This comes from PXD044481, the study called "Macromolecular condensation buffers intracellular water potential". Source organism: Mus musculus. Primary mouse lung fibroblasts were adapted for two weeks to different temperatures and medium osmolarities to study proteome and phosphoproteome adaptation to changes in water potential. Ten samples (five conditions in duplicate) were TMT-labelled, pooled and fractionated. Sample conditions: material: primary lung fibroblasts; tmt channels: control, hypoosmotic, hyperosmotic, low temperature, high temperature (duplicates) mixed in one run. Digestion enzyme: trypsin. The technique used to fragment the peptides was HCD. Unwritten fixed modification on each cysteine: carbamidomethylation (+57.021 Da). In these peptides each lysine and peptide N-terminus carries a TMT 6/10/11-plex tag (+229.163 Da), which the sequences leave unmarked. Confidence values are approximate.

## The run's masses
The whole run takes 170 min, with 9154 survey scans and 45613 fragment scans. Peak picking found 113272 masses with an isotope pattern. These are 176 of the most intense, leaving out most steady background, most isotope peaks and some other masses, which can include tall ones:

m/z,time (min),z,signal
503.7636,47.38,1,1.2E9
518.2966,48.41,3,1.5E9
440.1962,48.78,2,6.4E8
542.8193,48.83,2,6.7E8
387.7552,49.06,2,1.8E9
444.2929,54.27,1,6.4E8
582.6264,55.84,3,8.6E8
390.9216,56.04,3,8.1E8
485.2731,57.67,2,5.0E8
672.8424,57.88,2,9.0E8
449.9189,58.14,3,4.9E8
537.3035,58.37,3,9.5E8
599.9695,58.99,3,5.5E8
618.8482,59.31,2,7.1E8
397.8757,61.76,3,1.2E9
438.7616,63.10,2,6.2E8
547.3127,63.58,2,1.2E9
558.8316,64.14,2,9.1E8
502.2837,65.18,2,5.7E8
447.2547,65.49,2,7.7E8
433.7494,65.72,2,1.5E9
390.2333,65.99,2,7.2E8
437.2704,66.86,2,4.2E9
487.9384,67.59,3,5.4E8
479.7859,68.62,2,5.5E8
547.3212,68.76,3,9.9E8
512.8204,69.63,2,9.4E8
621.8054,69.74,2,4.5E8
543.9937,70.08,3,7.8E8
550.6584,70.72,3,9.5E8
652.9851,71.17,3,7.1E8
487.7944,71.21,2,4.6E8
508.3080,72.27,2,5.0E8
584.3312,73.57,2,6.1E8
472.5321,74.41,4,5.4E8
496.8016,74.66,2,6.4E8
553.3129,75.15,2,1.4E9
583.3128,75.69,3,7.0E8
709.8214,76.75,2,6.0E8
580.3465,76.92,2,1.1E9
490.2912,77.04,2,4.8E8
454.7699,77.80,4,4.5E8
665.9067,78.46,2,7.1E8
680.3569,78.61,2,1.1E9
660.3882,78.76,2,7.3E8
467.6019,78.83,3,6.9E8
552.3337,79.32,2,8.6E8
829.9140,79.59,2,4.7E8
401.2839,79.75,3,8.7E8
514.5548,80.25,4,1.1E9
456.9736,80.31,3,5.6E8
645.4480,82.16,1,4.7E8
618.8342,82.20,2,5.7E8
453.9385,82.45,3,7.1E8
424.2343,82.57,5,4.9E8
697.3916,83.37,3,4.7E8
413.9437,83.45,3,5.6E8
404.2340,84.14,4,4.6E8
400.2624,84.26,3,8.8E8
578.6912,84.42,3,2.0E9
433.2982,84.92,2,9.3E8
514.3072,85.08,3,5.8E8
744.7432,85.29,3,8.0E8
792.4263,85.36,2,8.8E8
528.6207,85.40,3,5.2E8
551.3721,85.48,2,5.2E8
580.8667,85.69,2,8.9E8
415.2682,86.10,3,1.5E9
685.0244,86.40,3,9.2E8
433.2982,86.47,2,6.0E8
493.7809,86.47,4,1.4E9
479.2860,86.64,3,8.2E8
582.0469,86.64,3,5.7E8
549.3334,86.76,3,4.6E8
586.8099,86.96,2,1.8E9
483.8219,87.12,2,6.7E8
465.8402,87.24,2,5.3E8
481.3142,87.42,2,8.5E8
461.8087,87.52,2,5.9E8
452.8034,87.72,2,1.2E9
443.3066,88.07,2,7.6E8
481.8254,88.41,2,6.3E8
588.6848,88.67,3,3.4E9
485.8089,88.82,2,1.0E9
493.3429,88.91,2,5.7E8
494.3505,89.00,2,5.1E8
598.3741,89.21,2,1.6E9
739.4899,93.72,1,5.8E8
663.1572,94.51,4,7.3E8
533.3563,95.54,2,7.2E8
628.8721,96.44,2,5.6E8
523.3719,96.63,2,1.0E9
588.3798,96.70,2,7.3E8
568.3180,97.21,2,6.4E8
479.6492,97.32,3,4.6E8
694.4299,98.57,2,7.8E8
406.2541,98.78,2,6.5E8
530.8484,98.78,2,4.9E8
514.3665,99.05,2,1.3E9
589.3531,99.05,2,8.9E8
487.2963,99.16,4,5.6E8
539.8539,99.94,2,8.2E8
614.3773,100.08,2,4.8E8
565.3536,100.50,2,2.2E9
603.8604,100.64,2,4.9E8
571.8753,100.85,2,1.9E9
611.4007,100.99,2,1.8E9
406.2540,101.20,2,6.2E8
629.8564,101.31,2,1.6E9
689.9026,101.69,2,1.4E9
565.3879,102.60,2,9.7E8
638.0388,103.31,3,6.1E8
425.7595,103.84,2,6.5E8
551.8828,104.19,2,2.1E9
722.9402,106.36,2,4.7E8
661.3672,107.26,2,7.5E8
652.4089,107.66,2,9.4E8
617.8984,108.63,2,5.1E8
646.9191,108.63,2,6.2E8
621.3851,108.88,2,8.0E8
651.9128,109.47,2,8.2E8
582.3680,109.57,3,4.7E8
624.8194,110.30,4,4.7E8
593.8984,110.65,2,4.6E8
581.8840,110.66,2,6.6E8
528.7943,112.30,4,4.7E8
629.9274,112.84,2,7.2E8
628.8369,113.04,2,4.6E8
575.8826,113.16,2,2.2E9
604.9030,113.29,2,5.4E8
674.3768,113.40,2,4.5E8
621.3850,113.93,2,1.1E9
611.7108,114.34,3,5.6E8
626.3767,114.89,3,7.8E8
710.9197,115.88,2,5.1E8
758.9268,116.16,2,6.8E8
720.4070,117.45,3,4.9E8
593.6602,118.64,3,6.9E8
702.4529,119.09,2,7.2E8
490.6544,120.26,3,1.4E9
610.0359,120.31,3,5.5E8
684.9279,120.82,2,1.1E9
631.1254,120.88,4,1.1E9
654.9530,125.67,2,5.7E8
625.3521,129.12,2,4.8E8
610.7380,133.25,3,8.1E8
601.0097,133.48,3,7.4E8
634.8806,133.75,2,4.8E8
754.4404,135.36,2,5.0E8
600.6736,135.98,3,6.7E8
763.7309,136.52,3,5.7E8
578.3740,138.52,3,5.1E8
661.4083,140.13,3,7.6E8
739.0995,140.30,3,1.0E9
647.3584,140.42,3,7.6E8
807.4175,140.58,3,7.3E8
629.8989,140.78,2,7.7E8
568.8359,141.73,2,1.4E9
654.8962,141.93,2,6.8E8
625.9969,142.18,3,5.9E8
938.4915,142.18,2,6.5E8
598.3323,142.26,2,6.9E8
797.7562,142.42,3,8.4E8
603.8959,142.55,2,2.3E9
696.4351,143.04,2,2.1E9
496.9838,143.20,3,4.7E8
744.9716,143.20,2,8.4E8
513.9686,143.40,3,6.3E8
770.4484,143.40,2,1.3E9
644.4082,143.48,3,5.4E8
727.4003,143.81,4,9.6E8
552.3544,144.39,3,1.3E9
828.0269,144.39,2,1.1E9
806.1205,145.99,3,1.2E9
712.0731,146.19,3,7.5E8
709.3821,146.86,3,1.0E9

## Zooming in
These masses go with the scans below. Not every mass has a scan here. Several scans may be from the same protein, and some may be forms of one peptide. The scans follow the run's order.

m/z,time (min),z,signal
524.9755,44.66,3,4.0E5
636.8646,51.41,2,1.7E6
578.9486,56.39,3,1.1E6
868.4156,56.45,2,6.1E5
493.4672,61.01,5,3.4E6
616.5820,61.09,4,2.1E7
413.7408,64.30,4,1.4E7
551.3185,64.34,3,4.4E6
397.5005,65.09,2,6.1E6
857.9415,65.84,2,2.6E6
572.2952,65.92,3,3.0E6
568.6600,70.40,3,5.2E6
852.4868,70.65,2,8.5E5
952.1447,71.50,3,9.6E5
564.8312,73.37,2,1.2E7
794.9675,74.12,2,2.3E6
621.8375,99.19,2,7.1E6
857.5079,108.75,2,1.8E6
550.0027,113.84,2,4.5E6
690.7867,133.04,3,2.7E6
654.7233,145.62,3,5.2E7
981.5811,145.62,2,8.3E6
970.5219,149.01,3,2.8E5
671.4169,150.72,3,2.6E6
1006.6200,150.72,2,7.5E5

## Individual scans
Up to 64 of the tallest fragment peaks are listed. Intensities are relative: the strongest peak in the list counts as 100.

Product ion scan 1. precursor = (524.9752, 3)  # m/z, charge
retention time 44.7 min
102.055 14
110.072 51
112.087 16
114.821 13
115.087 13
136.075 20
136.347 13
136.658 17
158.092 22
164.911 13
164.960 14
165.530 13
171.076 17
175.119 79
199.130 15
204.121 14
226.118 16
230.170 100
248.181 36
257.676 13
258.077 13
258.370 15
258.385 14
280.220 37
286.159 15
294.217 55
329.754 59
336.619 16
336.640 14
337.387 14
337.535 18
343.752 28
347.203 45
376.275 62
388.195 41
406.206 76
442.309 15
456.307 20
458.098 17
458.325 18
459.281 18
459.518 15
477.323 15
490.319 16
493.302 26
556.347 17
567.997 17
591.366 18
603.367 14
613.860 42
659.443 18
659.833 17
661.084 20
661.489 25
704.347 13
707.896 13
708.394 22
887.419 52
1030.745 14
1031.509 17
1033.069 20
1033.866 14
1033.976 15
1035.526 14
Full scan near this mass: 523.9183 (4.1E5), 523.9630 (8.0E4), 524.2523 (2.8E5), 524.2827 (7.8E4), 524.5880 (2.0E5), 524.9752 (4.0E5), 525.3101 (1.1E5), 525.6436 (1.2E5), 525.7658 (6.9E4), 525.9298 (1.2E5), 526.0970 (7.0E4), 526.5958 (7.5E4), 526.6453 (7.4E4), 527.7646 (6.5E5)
Peptide call: KVPQAEDTAR, probability 98%
Peaks accounted for:
102.055 imm E
112.087 imm R-NH3
158.092 y1-NH3
175.119 y1
230.170 whole tag
294.217 b1++
343.752 b2++
347.203 y3
456.307 b4++
556.347 b6++
613.860 b7++
887.419 y8

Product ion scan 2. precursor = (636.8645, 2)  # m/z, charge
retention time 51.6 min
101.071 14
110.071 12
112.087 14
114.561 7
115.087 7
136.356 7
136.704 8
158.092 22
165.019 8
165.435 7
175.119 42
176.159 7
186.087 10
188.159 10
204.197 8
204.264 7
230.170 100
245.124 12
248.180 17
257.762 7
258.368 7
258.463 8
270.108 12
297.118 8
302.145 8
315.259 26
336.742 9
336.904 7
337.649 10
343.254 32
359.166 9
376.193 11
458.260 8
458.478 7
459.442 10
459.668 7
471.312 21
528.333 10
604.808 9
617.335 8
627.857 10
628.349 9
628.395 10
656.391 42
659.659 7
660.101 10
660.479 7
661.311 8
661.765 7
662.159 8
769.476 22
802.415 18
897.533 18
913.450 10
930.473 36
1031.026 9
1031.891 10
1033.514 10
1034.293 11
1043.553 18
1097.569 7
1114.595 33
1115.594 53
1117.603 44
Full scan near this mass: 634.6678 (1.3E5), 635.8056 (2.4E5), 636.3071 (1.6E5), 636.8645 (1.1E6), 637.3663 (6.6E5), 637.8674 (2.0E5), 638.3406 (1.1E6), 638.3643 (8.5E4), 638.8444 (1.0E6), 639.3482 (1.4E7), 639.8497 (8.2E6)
Peptide call: LQGQLQGGSR, probability 99%
Peaks accounted for:
101.071 imm Q
112.087 imm R-NH3
158.092 y1-NH3
175.119 y1
230.170 whole tag
245.124 y2-NH3
302.145 y3-NH3
315.259 a1
343.254 b1
359.166 y4-NH3
376.193 y4
471.312 b2
528.333 b3
617.335 y6
627.857 prec-H2O++
628.349 prec-NH3++
628.395 a4
656.391 b4
769.476 b5
802.415 y8
897.533 b6
913.450 y9-NH3
930.473 y9

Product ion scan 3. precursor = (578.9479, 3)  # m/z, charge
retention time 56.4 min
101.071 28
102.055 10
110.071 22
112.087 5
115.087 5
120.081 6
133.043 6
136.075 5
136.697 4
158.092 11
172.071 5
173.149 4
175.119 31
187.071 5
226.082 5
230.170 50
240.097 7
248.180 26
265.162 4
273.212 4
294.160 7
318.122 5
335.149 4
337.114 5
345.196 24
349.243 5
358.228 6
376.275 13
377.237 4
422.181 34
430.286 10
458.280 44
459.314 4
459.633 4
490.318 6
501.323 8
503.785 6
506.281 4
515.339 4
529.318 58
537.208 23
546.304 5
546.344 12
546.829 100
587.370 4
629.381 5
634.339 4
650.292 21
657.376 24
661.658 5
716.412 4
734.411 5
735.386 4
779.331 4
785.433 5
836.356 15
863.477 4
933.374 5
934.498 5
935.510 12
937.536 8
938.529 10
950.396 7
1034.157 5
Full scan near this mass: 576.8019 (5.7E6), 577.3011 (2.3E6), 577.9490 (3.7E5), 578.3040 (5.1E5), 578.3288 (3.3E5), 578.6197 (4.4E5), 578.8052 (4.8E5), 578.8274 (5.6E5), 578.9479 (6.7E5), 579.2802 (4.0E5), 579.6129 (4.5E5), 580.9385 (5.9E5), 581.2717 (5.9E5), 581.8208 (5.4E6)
Peptide call: DLAQQNGELDSCR, probability 99%
Peaks accounted for:
101.071 imm Q
102.055 imm E
112.087 imm R-NH3
133.043 imm C(cam)
158.092 y1-NH3
172.071 NG internal
175.119 y1
187.071 GE internal
230.170 whole tag
318.122 y2-NH3
335.149 y2
345.196 b1
422.181 y3
430.286 a2
458.280 b2
501.323 a3
529.318 b3
537.208 y4
629.381 a4
650.292 y5
657.376 b4
779.331 y6
785.433 b5
836.356 y7
933.374 y8-NH3
950.396 y8

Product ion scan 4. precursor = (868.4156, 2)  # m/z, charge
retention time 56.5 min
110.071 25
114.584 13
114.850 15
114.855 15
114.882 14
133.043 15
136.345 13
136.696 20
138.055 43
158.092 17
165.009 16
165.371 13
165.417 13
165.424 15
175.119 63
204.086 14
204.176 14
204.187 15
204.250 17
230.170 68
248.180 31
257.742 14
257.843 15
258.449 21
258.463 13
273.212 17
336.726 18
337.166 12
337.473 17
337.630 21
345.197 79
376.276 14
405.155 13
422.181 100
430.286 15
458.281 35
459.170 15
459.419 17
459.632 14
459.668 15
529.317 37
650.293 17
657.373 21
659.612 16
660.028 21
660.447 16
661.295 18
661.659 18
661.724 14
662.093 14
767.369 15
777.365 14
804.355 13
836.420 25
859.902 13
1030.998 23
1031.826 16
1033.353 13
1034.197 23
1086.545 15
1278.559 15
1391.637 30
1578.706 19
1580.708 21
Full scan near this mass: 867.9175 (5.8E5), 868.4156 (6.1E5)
Peptide call: DLAQQNGELDSCR selected as M+1, probability 90%; DLAQQN(+0.98)GELDSCR, probability 5%
Peaks accounted for (top candidate):
133.043 imm C(cam)
158.092 y1-NH3
175.119 y1
230.170 whole tag
345.197 b1
405.155 y3-NH3
422.181 y3
430.286 a2
458.281 b2
529.317 b3
650.293 y5
657.373 b4

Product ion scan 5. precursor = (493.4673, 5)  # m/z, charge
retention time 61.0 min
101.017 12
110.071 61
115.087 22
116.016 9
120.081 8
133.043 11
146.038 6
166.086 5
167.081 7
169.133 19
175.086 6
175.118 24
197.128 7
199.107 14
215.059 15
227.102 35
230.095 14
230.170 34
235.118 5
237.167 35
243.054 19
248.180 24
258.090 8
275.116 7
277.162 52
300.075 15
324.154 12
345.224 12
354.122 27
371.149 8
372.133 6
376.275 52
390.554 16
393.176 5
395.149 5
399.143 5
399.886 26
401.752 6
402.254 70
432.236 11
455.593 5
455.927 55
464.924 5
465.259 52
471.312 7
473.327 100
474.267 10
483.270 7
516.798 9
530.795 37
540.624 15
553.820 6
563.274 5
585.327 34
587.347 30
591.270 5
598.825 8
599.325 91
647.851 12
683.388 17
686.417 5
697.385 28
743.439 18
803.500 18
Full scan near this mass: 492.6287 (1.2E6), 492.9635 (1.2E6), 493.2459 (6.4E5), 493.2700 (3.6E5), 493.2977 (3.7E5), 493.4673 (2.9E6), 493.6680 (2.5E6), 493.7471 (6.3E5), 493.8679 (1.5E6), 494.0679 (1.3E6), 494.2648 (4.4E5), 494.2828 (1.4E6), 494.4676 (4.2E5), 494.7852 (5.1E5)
Peptide call: TKDPCHPVPEPCNPK, probability 99%
Peaks accounted for:
110.071 imm H
133.043 imm C(cam)
169.133 PV-CO internal
197.128 PV internal
199.107 PE-CO internal
227.102 PE internal
230.095 PC-CO internal
230.170 whole tag
235.118 HP internal
237.167 y2++
258.090 PC internal
324.154 PEP internal
372.133 PCN internal
376.275 y1
395.149 PCH internal
399.886 b6+++
402.254 b3++
432.236 b7+++
465.259 b8+++
473.327 y2
530.795 b5++
540.624 b10+++
591.270 PCHPV internal
599.325 b6++
647.851 b7++
697.385 b8++
803.500 b3

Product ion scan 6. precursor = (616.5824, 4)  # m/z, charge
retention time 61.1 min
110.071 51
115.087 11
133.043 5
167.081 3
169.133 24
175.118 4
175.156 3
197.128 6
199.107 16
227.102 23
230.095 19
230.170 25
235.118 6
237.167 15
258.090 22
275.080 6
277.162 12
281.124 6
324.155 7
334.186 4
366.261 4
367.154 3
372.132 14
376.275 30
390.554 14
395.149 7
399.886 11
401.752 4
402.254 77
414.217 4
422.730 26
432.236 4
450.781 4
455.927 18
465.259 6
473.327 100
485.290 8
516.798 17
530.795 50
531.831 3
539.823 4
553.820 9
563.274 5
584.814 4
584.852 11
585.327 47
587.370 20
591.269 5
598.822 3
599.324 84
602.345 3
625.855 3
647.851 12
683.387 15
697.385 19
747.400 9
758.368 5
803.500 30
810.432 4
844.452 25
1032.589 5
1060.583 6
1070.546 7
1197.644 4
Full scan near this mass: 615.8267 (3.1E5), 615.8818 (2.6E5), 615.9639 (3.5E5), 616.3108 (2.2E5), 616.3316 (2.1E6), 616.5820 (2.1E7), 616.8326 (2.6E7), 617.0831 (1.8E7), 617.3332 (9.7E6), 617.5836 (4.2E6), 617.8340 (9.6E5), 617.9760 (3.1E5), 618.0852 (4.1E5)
Same neutral mass as scan 5, in a different charge state and at about the same time. Recurring here: scan 5's b6+++, b7++, b7+++, b8++, b8+++, y1, y2 and y2++.
Peptide call: TKDPCHPVPEPCNPK, probability 99%
Peaks accounted for:
110.071 imm H
133.043 imm C(cam)
169.133 PV-CO internal
197.128 PV internal
199.107 PE-CO internal
227.102 PE internal
230.095 PC-CO internal
230.170 whole tag
235.118 HP internal
237.167 y2++
258.090 PC internal
275.080 CN internal
324.155 PEP internal
334.186 HPV internal
372.132 PCN internal
376.275 y1
395.149 PCH internal
399.886 b6+++
402.254 b3++
414.217 y5-NH3++
422.730 y5++
432.236 b7+++
450.781 b4++
465.259 b8+++
473.327 y2
530.795 b5++
587.370 y3
591.269 PCHPV internal
599.324 b6++
647.851 b7++
697.385 b8++
747.400 y4
803.500 b3
810.432 b10++
844.452 y5
1032.589 a5
1060.583 b5
1070.546 y7
1197.644 b6

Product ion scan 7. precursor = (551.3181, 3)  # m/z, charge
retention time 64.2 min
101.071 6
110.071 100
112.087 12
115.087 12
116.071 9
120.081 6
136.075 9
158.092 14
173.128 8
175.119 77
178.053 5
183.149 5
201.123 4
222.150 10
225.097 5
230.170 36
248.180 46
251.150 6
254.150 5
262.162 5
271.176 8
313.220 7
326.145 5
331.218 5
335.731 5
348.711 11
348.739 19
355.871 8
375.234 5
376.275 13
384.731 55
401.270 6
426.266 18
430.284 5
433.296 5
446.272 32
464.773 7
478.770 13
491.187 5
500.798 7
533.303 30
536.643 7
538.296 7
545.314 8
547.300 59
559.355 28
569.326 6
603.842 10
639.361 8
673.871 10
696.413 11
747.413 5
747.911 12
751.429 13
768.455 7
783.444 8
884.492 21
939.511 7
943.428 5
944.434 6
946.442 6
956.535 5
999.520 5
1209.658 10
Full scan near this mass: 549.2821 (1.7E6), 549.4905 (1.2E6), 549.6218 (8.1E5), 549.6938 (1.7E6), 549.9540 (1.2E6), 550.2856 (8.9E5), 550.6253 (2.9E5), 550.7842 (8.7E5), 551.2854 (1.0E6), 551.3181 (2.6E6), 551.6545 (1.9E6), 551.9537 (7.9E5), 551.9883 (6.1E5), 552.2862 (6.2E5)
Peptide call: GRPLDTSHIASIR, probability 99%
Peaks accounted for:
110.071 imm H
112.087 imm R-NH3
158.092 y1-NH3
173.128 SI-CO internal
175.119 y1
201.123 SI internal
222.150 b2++
225.097 SH internal
230.170 whole tag
251.150 HI internal
262.162 b3-NH3++
271.176 y2-NH3
326.145 TSH internal
348.711 y6++
375.234 y3
384.731 b5++
426.266 b2-NH3
446.272 y4
478.770 b7++
538.296 b8-H2O++
545.314 prec-H2O+++
547.300 b8++
559.355 y5
603.842 b9++
639.361 b10++
673.871 b11-H2O++
696.413 y6
751.429 b5-NH3
768.455 b5
783.444 y7
884.492 y8
939.511 b7-NH3
956.535 b7
999.520 y9
1209.658 y11

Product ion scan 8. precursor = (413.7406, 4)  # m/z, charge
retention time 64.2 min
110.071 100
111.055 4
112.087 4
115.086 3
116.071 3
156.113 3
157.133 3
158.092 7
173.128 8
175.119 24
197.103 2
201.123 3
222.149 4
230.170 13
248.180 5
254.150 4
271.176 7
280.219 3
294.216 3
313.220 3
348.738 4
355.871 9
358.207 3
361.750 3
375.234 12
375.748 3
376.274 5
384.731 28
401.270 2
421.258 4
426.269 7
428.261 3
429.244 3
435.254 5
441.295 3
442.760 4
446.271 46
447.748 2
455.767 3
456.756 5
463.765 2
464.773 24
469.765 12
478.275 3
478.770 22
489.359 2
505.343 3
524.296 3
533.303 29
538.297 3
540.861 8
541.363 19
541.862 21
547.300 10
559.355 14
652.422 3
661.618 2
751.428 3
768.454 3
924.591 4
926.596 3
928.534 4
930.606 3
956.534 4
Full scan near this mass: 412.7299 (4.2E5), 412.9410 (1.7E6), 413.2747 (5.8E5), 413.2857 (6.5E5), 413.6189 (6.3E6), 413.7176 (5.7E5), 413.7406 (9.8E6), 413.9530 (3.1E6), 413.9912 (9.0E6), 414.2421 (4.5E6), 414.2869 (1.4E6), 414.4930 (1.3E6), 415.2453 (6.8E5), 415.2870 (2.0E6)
The same neutral mass as scan 7, in a different charge state and at about the same time. The peaks in common include scan 7's b5++, b7, b7++, b8++, y1, y3, y4 and y5.
Peptide call: GRPLDTSHIASIR, probability 99%
Peaks accounted for:
110.071 imm H
112.087 imm R-NH3
158.092 y1-NH3
173.128 SI-CO internal
175.119 y1
201.123 SI internal
222.149 b2++
230.170 whole tag
271.176 y2-NH3
358.207 y3-NH3
375.234 y3
384.731 b5++
426.269 b2-NH3
428.261 y4-H2O
429.244 y4-NH3
435.254 b6++
446.271 y4
469.765 b7-H2O++
478.770 b7++
538.297 b8-H2O++
547.300 b8++
559.355 y5
751.428 b5-NH3
768.454 b5
928.534 a7
956.534 b7

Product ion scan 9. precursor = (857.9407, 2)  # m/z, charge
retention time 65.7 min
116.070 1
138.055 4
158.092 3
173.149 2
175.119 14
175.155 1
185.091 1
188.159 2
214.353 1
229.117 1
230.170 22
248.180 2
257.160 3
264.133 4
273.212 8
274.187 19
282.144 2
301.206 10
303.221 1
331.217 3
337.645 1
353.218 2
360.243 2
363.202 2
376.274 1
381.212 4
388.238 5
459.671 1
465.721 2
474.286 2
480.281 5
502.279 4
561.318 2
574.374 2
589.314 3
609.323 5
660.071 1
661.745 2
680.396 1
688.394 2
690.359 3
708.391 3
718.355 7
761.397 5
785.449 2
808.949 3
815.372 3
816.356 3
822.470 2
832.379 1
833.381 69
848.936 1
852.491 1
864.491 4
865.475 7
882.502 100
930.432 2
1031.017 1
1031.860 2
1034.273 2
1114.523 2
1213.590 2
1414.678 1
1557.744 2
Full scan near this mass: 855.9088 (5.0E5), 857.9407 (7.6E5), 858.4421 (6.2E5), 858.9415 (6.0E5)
Peptide call: ASNSEDPPSVVEVR, probability 99%
Peaks accounted for:
158.092 y1-NH3
175.119 y1
185.091 PS internal
229.117 VE internal
230.170 whole tag
257.160 y2-NH3
264.133 PPS-H2O internal
273.212 a1
274.187 y2
282.144 PPS internal
301.206 b1
360.243 a2
381.212 PPSV internal
388.238 b2
474.286 a3
480.281 PPSVV internal
502.279 b3
561.318 a4
589.314 b4
609.323 PPSVVE internal
688.394 y6
690.359 a5
718.355 b5
785.449 y7
815.372 b6-H2O
816.356 b6-NH3
833.381 b6
848.936 prec-H2O++
864.491 y8-H2O
865.475 y8-NH3
882.502 y8
930.432 b7
1114.523 b9
1213.590 b10
1414.678 y13

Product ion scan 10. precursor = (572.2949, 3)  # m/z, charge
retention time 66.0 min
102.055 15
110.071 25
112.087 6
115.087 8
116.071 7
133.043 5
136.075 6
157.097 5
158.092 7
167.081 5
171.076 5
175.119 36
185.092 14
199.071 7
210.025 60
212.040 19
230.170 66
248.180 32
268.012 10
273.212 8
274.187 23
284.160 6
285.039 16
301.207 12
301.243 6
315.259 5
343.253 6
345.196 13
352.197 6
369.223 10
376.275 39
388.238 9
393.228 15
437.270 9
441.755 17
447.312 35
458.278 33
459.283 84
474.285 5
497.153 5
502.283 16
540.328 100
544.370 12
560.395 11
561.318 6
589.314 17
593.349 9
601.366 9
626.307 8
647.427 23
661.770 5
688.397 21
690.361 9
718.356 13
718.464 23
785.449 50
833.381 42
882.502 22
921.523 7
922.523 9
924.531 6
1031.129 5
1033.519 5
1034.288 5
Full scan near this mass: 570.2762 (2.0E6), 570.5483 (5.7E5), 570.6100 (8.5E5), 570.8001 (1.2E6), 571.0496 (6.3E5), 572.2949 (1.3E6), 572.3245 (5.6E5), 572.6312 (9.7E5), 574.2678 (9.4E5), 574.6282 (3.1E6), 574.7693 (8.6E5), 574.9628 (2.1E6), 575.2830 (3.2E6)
The same neutral mass as scan 9, in a different charge state and at about the same time. Recurring here: that scan's b4, b5, b6, y1, y2, y6, y7 and y8.
Peptide call: ASNSEDPPSVVEVR, probability 99%
Peaks accounted for:
102.055 imm E
112.087 imm R-NH3
158.092 y1-NH3
175.119 y1
230.170 whole tag
273.212 a1
274.187 y2
284.160 PSV internal
301.207 b1
388.238 b2
393.228 y7++
441.755 y8++
474.285 a3
502.283 b3
561.318 a4
589.314 b4
601.366 y5
688.397 y6
690.361 a5
718.356 b5
785.449 y7
833.381 b6
882.502 y8

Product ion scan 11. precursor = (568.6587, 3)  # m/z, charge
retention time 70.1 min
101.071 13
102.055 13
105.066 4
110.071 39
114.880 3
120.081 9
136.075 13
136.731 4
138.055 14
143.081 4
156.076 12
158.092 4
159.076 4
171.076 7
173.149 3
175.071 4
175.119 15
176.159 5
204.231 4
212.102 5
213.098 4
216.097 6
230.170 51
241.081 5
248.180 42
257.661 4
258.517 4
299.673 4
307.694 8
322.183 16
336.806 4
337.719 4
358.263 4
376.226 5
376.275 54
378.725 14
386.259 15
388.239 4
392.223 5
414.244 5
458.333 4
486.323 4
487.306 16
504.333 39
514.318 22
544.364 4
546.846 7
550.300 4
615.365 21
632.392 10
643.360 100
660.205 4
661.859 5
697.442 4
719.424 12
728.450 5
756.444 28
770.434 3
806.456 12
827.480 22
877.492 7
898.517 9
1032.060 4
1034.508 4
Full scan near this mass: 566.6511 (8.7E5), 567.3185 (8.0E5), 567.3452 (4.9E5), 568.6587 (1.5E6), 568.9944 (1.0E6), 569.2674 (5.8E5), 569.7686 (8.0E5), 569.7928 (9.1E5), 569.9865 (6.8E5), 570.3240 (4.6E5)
Peptide call: GVQELAASSQQK, probability 99%
Peaks accounted for:
101.071 imm Q
102.055 imm E
143.081 AA internal
159.076 AS internal
175.071 SS internal
216.097 SQ internal
230.170 whole tag
358.263 a2
376.275 y1
386.259 b2
486.323 a3
487.306 y2-NH3
504.333 y2
514.318 b3
615.365 y3-NH3
632.392 y3
643.360 b4
719.424 y4
728.450 a5
756.444 b5
806.456 y5
827.480 b6
877.492 y6
898.517 b7

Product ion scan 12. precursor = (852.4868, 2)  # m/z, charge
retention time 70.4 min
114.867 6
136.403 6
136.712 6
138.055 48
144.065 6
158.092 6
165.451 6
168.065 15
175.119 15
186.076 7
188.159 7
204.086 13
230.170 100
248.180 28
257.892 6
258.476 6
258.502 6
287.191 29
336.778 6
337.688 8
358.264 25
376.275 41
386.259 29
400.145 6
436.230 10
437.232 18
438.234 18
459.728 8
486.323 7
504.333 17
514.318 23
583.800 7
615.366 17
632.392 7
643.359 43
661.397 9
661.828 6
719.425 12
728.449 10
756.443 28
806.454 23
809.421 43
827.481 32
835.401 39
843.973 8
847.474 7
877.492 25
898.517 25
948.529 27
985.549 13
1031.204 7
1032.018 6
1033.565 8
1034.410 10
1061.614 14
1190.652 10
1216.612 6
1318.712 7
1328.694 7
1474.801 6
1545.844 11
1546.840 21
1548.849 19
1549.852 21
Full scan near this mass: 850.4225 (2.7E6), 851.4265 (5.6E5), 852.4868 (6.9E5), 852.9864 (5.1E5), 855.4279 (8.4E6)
The same neutral mass as scan 11, in a different charge state and at about the same time. Recurring here: that scan's b6, b7, y1, y2, y3, y4, y5 and y6.
Peptide call: GVQELAASSQQK, probability 99%
Peaks accounted for:
230.170 whole tag
287.191 b1
358.264 a2
376.275 y1
386.259 b2
486.323 a3
504.333 y2
514.318 b3
615.366 y3-NH3
632.392 y3
643.359 b4
719.425 y4
728.449 a5
756.443 b5
806.454 y5
827.481 b6
843.973 prec-NH3++
877.492 y6
898.517 b7
948.529 y7
985.549 b8
1061.614 y8
1190.652 y9
1318.712 y10
1328.694 b11

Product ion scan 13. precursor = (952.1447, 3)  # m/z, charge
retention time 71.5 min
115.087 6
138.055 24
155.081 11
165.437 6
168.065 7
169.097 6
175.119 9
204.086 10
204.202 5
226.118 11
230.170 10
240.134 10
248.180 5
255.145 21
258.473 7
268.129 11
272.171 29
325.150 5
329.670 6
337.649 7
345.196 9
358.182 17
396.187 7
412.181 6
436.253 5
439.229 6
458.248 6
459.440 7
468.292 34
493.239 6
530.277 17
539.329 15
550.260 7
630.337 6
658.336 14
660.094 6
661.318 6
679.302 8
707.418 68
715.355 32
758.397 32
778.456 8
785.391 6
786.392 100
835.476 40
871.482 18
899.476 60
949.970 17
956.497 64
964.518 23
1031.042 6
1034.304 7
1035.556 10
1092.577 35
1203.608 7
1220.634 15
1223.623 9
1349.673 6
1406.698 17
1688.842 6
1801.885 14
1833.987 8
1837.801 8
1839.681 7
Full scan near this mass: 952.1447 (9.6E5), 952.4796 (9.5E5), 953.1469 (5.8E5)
Peptide call: DGQQGAIGPP(+15.99)GPQGEQGAEGAPAAPVPR, probability 70%
Peaks accounted for:
155.081 GP internal
169.097 AP internal
175.119 y1
226.118 PQ internal
230.170 whole tag
240.134 APA internal
255.145 y2-NH3
268.129 GPP(+15.99) internal
272.171 y2
325.150 GPP(+15.99)G internal
345.196 b1
396.187 P(+15.99)GPQ internal
412.181 PQGE internal
436.253 PAAPV internal
468.292 y4
493.239 PP(+15.99)GPQ internal
530.277 b3
539.329 y5
550.260 PP(+15.99)GPQG internal
630.337 a4
658.336 b4
707.418 y7
715.355 b5
758.397 a6
778.456 y8
786.392 b6
835.476 y9
871.482 a7
899.476 b7
949.970 y20++
956.497 b8
964.518 y10
1035.556 y11
1092.577 y12
1203.608 y13-NH3
1220.634 y13
1223.623 b11
1349.673 y14
1406.698 y15
1688.842 y18
1801.885 y19

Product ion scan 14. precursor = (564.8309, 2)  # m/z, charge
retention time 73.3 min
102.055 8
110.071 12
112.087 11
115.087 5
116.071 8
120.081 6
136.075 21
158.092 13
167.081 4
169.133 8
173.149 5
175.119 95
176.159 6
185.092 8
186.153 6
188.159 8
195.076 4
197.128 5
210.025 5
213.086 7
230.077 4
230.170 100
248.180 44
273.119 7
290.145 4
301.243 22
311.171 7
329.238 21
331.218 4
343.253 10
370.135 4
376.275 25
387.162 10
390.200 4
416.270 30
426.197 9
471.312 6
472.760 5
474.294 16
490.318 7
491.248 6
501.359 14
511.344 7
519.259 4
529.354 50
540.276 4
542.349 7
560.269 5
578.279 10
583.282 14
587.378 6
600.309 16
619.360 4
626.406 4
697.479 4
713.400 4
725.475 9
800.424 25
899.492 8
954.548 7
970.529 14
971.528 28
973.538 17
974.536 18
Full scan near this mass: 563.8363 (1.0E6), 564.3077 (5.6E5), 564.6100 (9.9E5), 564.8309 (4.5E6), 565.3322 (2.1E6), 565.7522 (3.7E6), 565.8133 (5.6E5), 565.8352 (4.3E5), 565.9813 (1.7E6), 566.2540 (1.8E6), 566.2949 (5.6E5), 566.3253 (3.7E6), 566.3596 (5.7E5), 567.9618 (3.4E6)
Peptide call: VSLPVNDR, probability 99%
Peaks accounted for:
112.087 imm R-NH3
158.092 y1-NH3
169.133 PV-CO internal
175.119 y1
197.128 PV internal
230.077 ND internal
230.170 whole tag
273.119 y2-NH3
290.145 y2
301.243 a1
311.171 PVN internal
329.238 b1
387.162 y3-NH3
416.270 b2
426.197 PVND internal
501.359 a3
511.344 b3-H2O
529.354 b3
583.282 y5-NH3
600.309 y5
626.406 b4
697.479 a5
713.400 y6
725.475 b5
800.424 y7
954.548 b7

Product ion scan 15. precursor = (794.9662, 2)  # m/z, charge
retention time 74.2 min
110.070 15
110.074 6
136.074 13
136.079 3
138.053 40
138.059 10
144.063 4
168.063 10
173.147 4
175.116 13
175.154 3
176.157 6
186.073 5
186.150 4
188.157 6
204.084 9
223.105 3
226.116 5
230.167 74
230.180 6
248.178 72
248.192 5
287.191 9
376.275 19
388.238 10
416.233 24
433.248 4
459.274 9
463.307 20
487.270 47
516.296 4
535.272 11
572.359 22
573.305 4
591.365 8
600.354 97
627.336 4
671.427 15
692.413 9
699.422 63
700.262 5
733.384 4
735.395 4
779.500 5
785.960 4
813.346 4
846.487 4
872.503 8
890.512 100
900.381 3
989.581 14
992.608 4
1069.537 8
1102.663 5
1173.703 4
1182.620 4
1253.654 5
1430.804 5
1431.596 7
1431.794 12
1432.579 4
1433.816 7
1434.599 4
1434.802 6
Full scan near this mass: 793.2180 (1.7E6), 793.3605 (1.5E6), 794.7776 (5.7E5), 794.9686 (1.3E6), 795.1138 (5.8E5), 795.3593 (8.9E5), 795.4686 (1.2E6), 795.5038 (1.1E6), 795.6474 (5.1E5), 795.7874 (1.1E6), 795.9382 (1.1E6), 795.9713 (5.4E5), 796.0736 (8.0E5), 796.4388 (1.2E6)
Peptide call: GEALVPTTQSK, probability 99%
Peaks accounted for:
287.191 b1
376.275 y1
388.238 a2
416.233 b2
459.274 a3
463.307 y2
487.270 b3
572.359 a4
591.365 y3
600.354 b4
671.427 a5
692.413 y4
699.422 b5
785.960 prec-H2O++
872.503 y6-H2O
890.512 y6
989.581 y7
1102.663 y8
1173.703 y9

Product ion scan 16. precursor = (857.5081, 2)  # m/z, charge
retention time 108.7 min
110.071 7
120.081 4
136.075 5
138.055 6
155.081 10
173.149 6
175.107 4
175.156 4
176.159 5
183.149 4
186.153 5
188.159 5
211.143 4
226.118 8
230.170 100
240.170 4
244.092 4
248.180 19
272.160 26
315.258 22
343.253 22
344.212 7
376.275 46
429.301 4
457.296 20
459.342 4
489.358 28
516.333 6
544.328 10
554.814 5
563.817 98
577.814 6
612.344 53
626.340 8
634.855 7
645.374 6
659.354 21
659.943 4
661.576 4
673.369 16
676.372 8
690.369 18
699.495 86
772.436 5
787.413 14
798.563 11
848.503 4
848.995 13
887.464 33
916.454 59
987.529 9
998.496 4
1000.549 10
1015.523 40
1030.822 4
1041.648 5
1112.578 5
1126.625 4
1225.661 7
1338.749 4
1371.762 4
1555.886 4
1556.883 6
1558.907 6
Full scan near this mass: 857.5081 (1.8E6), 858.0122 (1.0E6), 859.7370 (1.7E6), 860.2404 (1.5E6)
Peptide call: INSENEVPILK, probability 99%
Peaks accounted for:
183.149 PI-CO internal
211.143 PI internal
230.170 whole tag
244.092 EN internal
315.258 a1
343.253 b1
376.275 y1
429.301 a2
457.296 b2
489.358 y2
516.333 a3
544.328 b3
645.374 a4
673.369 b4
699.495 y4
787.413 b5
798.563 y5
848.503 prec-H2O++
848.995 prec-NH3++
916.454 b6
987.529 a7
998.496 b7-NH3
1015.523 b7
1041.648 y7
1112.578 b8
1225.661 b9
1338.749 b10
1371.762 y10

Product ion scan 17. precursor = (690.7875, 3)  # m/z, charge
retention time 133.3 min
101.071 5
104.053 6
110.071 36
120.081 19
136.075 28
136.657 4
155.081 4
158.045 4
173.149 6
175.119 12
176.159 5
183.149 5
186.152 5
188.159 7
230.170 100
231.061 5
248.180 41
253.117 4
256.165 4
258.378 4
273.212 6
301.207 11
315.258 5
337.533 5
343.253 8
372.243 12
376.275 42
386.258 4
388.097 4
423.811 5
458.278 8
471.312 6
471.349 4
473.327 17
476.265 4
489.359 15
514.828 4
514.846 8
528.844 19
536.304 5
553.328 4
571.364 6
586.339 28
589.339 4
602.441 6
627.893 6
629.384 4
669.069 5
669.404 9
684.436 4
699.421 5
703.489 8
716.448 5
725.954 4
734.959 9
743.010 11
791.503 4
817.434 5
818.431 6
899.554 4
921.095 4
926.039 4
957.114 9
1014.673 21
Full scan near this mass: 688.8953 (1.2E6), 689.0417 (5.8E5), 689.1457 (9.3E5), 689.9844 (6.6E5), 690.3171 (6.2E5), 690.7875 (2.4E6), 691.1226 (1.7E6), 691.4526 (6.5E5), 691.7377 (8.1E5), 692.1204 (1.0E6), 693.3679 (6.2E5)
Peptide call: AAVDLKPTLTIIK, probability 99%
Peaks accounted for:
230.170 whole tag
273.212 a1
301.207 b1
372.243 b2
376.275 y1
471.312 b3
471.349 y2-H2O
489.359 y2
528.844 b6++
586.339 b4
602.441 y3
627.893 b8++
684.436 b9++
699.421 b5
703.489 y4
725.954 b10-H2O++
734.959 b10++
743.010 y9++
791.503 b11++
1014.673 y7

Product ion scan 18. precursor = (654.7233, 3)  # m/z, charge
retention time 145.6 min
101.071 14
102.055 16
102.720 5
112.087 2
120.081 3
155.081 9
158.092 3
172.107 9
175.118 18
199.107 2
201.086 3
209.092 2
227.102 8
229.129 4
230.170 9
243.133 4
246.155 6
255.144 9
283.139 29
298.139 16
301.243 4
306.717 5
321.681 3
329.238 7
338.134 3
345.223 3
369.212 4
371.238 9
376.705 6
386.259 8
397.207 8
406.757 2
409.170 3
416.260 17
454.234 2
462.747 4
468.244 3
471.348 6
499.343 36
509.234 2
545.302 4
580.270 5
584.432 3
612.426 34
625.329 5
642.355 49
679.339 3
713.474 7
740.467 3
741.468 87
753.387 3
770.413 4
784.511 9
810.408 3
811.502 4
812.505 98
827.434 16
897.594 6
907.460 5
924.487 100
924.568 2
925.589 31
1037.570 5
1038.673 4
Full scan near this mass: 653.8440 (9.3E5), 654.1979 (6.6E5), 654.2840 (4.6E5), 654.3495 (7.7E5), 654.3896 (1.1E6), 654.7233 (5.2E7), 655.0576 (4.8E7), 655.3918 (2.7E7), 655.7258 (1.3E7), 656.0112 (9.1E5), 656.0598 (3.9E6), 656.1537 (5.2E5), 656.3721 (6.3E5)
Peptide call: VGLLEALLPGQPEAVAR, probability 99%
Peaks accounted for:
101.071 imm Q
102.055 imm E
112.087 imm R-NH3
155.081 PG internal
158.092 y1-NH3
175.118 y1
199.107 PE-CO internal
201.086 EA internal
209.092 PE-H2O internal
227.102 PE internal
229.129 y2-NH3
230.170 whole tag
243.133 LE internal
246.155 y2
283.139 PGQ internal
298.139 PEA internal
301.243 a1
321.681 y6++
329.238 b1
345.223 y3
376.705 y7-H2O++
386.259 b2
397.207 PEAV internal
416.260 y4
454.234 y9-NH3++
462.747 y9++
468.244 PEAVA internal
471.348 a3
499.343 b3
509.234 PGQPE internal
545.302 y5
580.270 PGQPEA internal
584.432 a4
612.426 b4
625.329 y6-NH3
642.355 y6
713.474 a5
741.468 b5
753.387 y7-NH3
770.413 y7
784.511 a6
810.408 y8-NH3
812.505 b6
827.434 y8
897.594 a7
907.460 y9-NH3
924.487 y9
925.589 b7
1037.570 y10
1038.673 b8

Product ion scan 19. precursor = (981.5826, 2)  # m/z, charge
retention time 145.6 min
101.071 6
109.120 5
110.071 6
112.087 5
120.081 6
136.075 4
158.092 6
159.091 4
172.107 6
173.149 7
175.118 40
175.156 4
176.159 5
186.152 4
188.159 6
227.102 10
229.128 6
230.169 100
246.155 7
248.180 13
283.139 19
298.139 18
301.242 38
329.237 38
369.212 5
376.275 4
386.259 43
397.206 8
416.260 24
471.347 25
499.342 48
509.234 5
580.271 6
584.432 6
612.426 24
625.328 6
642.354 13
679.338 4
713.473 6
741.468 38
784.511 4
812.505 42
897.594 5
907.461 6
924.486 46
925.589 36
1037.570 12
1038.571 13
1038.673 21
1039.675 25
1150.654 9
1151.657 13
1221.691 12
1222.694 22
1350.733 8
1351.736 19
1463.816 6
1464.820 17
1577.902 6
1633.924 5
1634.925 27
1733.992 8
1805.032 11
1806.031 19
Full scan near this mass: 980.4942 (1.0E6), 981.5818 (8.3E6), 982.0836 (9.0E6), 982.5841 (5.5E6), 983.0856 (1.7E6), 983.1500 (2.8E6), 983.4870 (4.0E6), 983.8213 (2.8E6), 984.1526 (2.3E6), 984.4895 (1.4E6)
The same neutral mass as scan 18, at another charge and at about the same time. The peaks in common include scan 18's b7, b8, y1, y2, y4, y6, y9 and y10.
Peptide call: VGLLEALLPGQPEAVAR, probability 99%
Peaks accounted for:
101.071 imm Q
112.087 imm R-NH3
158.092 y1-NH3
175.118 y1
227.102 PE internal
229.128 y2-NH3
230.169 whole tag
246.155 y2
283.139 PGQ internal
298.139 PEA internal
301.242 a1
329.237 b1
386.259 b2
397.206 PEAV internal
416.260 y4
471.347 a3
499.342 b3
509.234 PGQPE internal
580.271 PGQPEA internal
584.432 a4
612.426 b4
625.328 y6-NH3
642.354 y6
713.473 a5
741.468 b5
784.511 a6
812.505 b6
897.594 a7
907.461 y9-NH3
924.486 y9
925.589 b7
1037.570 y10
1038.571 y10 isotope
1038.673 b8
1039.675 b8 isotope
1150.654 y11
1221.691 y12
1350.733 y13
1463.816 y14
1633.924 y16

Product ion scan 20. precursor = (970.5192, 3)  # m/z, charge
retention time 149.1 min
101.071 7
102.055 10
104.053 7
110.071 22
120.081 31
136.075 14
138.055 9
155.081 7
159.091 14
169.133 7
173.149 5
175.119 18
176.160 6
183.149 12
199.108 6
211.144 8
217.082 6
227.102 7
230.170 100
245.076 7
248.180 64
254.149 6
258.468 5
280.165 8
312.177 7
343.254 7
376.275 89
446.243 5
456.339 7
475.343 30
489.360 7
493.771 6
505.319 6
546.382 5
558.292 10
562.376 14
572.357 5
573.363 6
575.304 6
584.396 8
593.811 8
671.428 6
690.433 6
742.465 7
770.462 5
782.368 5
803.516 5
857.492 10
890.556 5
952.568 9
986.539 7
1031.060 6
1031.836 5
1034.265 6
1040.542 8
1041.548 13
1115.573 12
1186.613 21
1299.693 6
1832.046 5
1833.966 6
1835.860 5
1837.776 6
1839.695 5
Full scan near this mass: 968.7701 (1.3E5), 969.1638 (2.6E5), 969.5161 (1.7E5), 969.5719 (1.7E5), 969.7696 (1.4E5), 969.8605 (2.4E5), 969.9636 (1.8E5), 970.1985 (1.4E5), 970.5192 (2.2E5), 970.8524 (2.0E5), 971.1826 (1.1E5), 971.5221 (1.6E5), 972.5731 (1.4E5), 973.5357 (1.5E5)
Peptide call: LLQSADEEAISEFLDESLQSVK, probability 99%
Peaks accounted for:
101.071 imm Q
102.055 imm E
120.081 imm F
230.170 whole tag
343.254 b1
376.275 y1
456.339 b2
475.343 y2
562.376 y3
584.396 b3
671.428 b4
690.433 y4
742.465 b5
803.516 y5
857.492 b6
890.556 y6
986.539 b7
1115.573 b8
1186.613 b9
1299.693 b10

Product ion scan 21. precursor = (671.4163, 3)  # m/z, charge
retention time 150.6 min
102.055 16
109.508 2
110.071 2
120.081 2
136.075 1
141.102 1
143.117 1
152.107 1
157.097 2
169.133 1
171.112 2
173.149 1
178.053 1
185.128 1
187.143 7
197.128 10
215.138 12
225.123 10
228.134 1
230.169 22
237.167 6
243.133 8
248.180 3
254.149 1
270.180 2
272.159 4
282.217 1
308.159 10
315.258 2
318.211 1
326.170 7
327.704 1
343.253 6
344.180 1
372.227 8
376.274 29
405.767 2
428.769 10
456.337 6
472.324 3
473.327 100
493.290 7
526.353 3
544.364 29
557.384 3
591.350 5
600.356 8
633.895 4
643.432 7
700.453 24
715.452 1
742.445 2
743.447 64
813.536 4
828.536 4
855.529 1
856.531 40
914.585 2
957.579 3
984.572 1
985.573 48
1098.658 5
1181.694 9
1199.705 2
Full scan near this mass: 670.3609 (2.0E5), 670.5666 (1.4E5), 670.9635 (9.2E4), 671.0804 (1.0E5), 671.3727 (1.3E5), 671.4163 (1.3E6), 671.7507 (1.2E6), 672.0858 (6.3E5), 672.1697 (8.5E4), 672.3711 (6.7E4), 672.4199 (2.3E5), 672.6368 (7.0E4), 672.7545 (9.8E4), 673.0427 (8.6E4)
Peptide call: LLTDALELTLGVAPK, probability 99%
Peaks accounted for:
102.055 imm E
143.117 LG-CO internal
157.097 GV internal
171.112 LG internal
185.128 AL internal
187.143 LT-CO internal
197.128 LT-H2O internal
215.138 LT internal
225.123 LE-H2O internal
228.134 GVA internal
230.169 whole tag
237.167 y2++
243.133 LE internal
254.149 TLG-H2O internal
270.180 LGV internal
272.159 TLG internal
315.258 a1
326.170 ELT-H2O internal
343.253 b1
344.180 ELT internal
376.274 y1
456.337 b2
473.327 y2
526.353 y3-H2O
544.364 y3
557.384 b3
643.432 y4
700.453 y5
715.452 a5
743.447 b5
813.536 y6
828.536 a6
856.531 b6
914.585 y7
957.579 a7
985.573 b7
1098.658 b8
1181.694 b9-H2O
1199.705 b9

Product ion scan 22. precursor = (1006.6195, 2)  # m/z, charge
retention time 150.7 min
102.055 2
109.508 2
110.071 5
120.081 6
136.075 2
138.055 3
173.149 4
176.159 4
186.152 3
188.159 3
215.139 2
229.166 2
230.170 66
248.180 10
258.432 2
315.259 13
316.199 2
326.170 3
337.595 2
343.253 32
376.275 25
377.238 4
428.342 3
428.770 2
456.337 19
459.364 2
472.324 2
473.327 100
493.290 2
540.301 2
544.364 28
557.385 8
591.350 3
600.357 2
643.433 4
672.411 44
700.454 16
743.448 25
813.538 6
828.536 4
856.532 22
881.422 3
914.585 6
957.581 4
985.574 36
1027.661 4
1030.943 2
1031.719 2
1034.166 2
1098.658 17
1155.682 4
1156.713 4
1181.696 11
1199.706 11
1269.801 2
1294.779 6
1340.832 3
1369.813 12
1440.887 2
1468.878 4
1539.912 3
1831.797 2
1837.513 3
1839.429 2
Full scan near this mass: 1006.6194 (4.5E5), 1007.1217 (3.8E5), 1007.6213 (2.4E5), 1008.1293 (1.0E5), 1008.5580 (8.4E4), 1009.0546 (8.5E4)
Same neutral mass as scan 21, in a different charge state and at about the same time. Shared peaks include that scan's b9, y1, y2, y3, y4, y5, y6 and y7.
Peptide call: LLTDALELTLGVAPK, probability 99%
Peaks accounted for:
102.055 imm E
215.139 LT internal
230.170 whole tag
315.259 a1
343.253 b1
376.275 y1
428.342 a2
456.337 b2
473.327 y2
544.364 y3
557.385 b3
643.433 y4
672.411 b4
700.454 y5
743.448 b5
813.538 y6
828.536 a6
856.532 b6
914.585 y7
957.581 a7
985.574 b7
1027.661 y8
1098.658 b8
1156.713 y9
1181.696 b9-H2O
1199.706 b9
1269.801 y10
1294.779 b10-H2O
1340.832 y11
1369.813 b11
1440.887 a12
1468.878 b12
1539.912 b13

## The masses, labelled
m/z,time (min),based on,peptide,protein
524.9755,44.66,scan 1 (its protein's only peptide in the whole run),KVPQAEDTAR,Mad2l1bp (rests on one peptide)
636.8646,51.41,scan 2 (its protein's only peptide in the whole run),LQGQLQGGSR,Cog5 (rests on one peptide)
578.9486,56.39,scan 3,DLAQQNGELDSCR,Cep170b
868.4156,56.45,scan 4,DLAQQNGELDSCR selected as M+1,Cep170b
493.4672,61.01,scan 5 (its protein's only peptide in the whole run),TKDPCHPVPEPCNPK,Sprr1a (rests on one peptide)
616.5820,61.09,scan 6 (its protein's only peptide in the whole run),TKDPCHPVPEPCNPK,Sprr1a (rests on one peptide)
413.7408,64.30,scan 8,GRPLDTSHIASIR,Oplah
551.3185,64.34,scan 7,GRPLDTSHIASIR,Oplah
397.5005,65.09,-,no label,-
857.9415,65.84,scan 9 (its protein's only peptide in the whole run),ASNSEDPPSVVEVR,Dpp7 (rests on one peptide)
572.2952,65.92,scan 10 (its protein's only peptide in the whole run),ASNSEDPPSVVEVR,Dpp7 (rests on one peptide)
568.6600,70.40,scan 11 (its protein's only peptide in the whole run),GVQELAASSQQK,Calcoco1 (rests on one peptide)
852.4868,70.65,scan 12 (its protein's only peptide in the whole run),GVQELAASSQQK,Calcoco1 (rests on one peptide)
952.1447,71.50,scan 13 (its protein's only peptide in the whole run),DGQQGAIGPP(+15.99)GPQGEQGAEGAPAAPVPR (uncertain),"Emilin1, if the peptide is right (rests on one peptide)"
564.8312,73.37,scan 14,VSLPVNDR,Wdfy3
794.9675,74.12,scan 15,GEALVPTTQSK,Wdfy3
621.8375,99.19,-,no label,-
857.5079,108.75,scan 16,INSENEVPILK,Cep170b
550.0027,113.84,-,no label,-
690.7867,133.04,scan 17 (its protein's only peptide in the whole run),AAVDLKPTLTIIK,Ets1 (rests on one peptide)
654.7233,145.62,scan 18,VGLLEALLPGQPEAVAR,Gss
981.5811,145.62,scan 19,VGLLEALLPGQPEAVAR,Gss
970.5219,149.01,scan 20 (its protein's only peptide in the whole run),LLQSADEEAISEFLDESLQSVK,Mtrf1 (rests on one peptide)
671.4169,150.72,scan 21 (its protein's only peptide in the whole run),LLTDALELTLGVAPK,Ric8a (rests on one peptide)
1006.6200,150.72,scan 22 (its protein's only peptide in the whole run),LLTDALELTLGVAPK,Ric8a (rests on one peptide)

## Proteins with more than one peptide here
- Scans 3, 4 and 16: 2 peptides of Centrosomal protein of 170 kDa protein B (Cep170b, Q80U49). These scans cover residues 197-209 and 1461-1471 of its 1574 residues.
- Scans 14 and 15: 2 peptides of WD repeat and FYVE domain-containing protein 3 (Wdfy3, Q6VNB8). These scans cover residues 2220-2227 and 2261-2271 of its 3508 residues.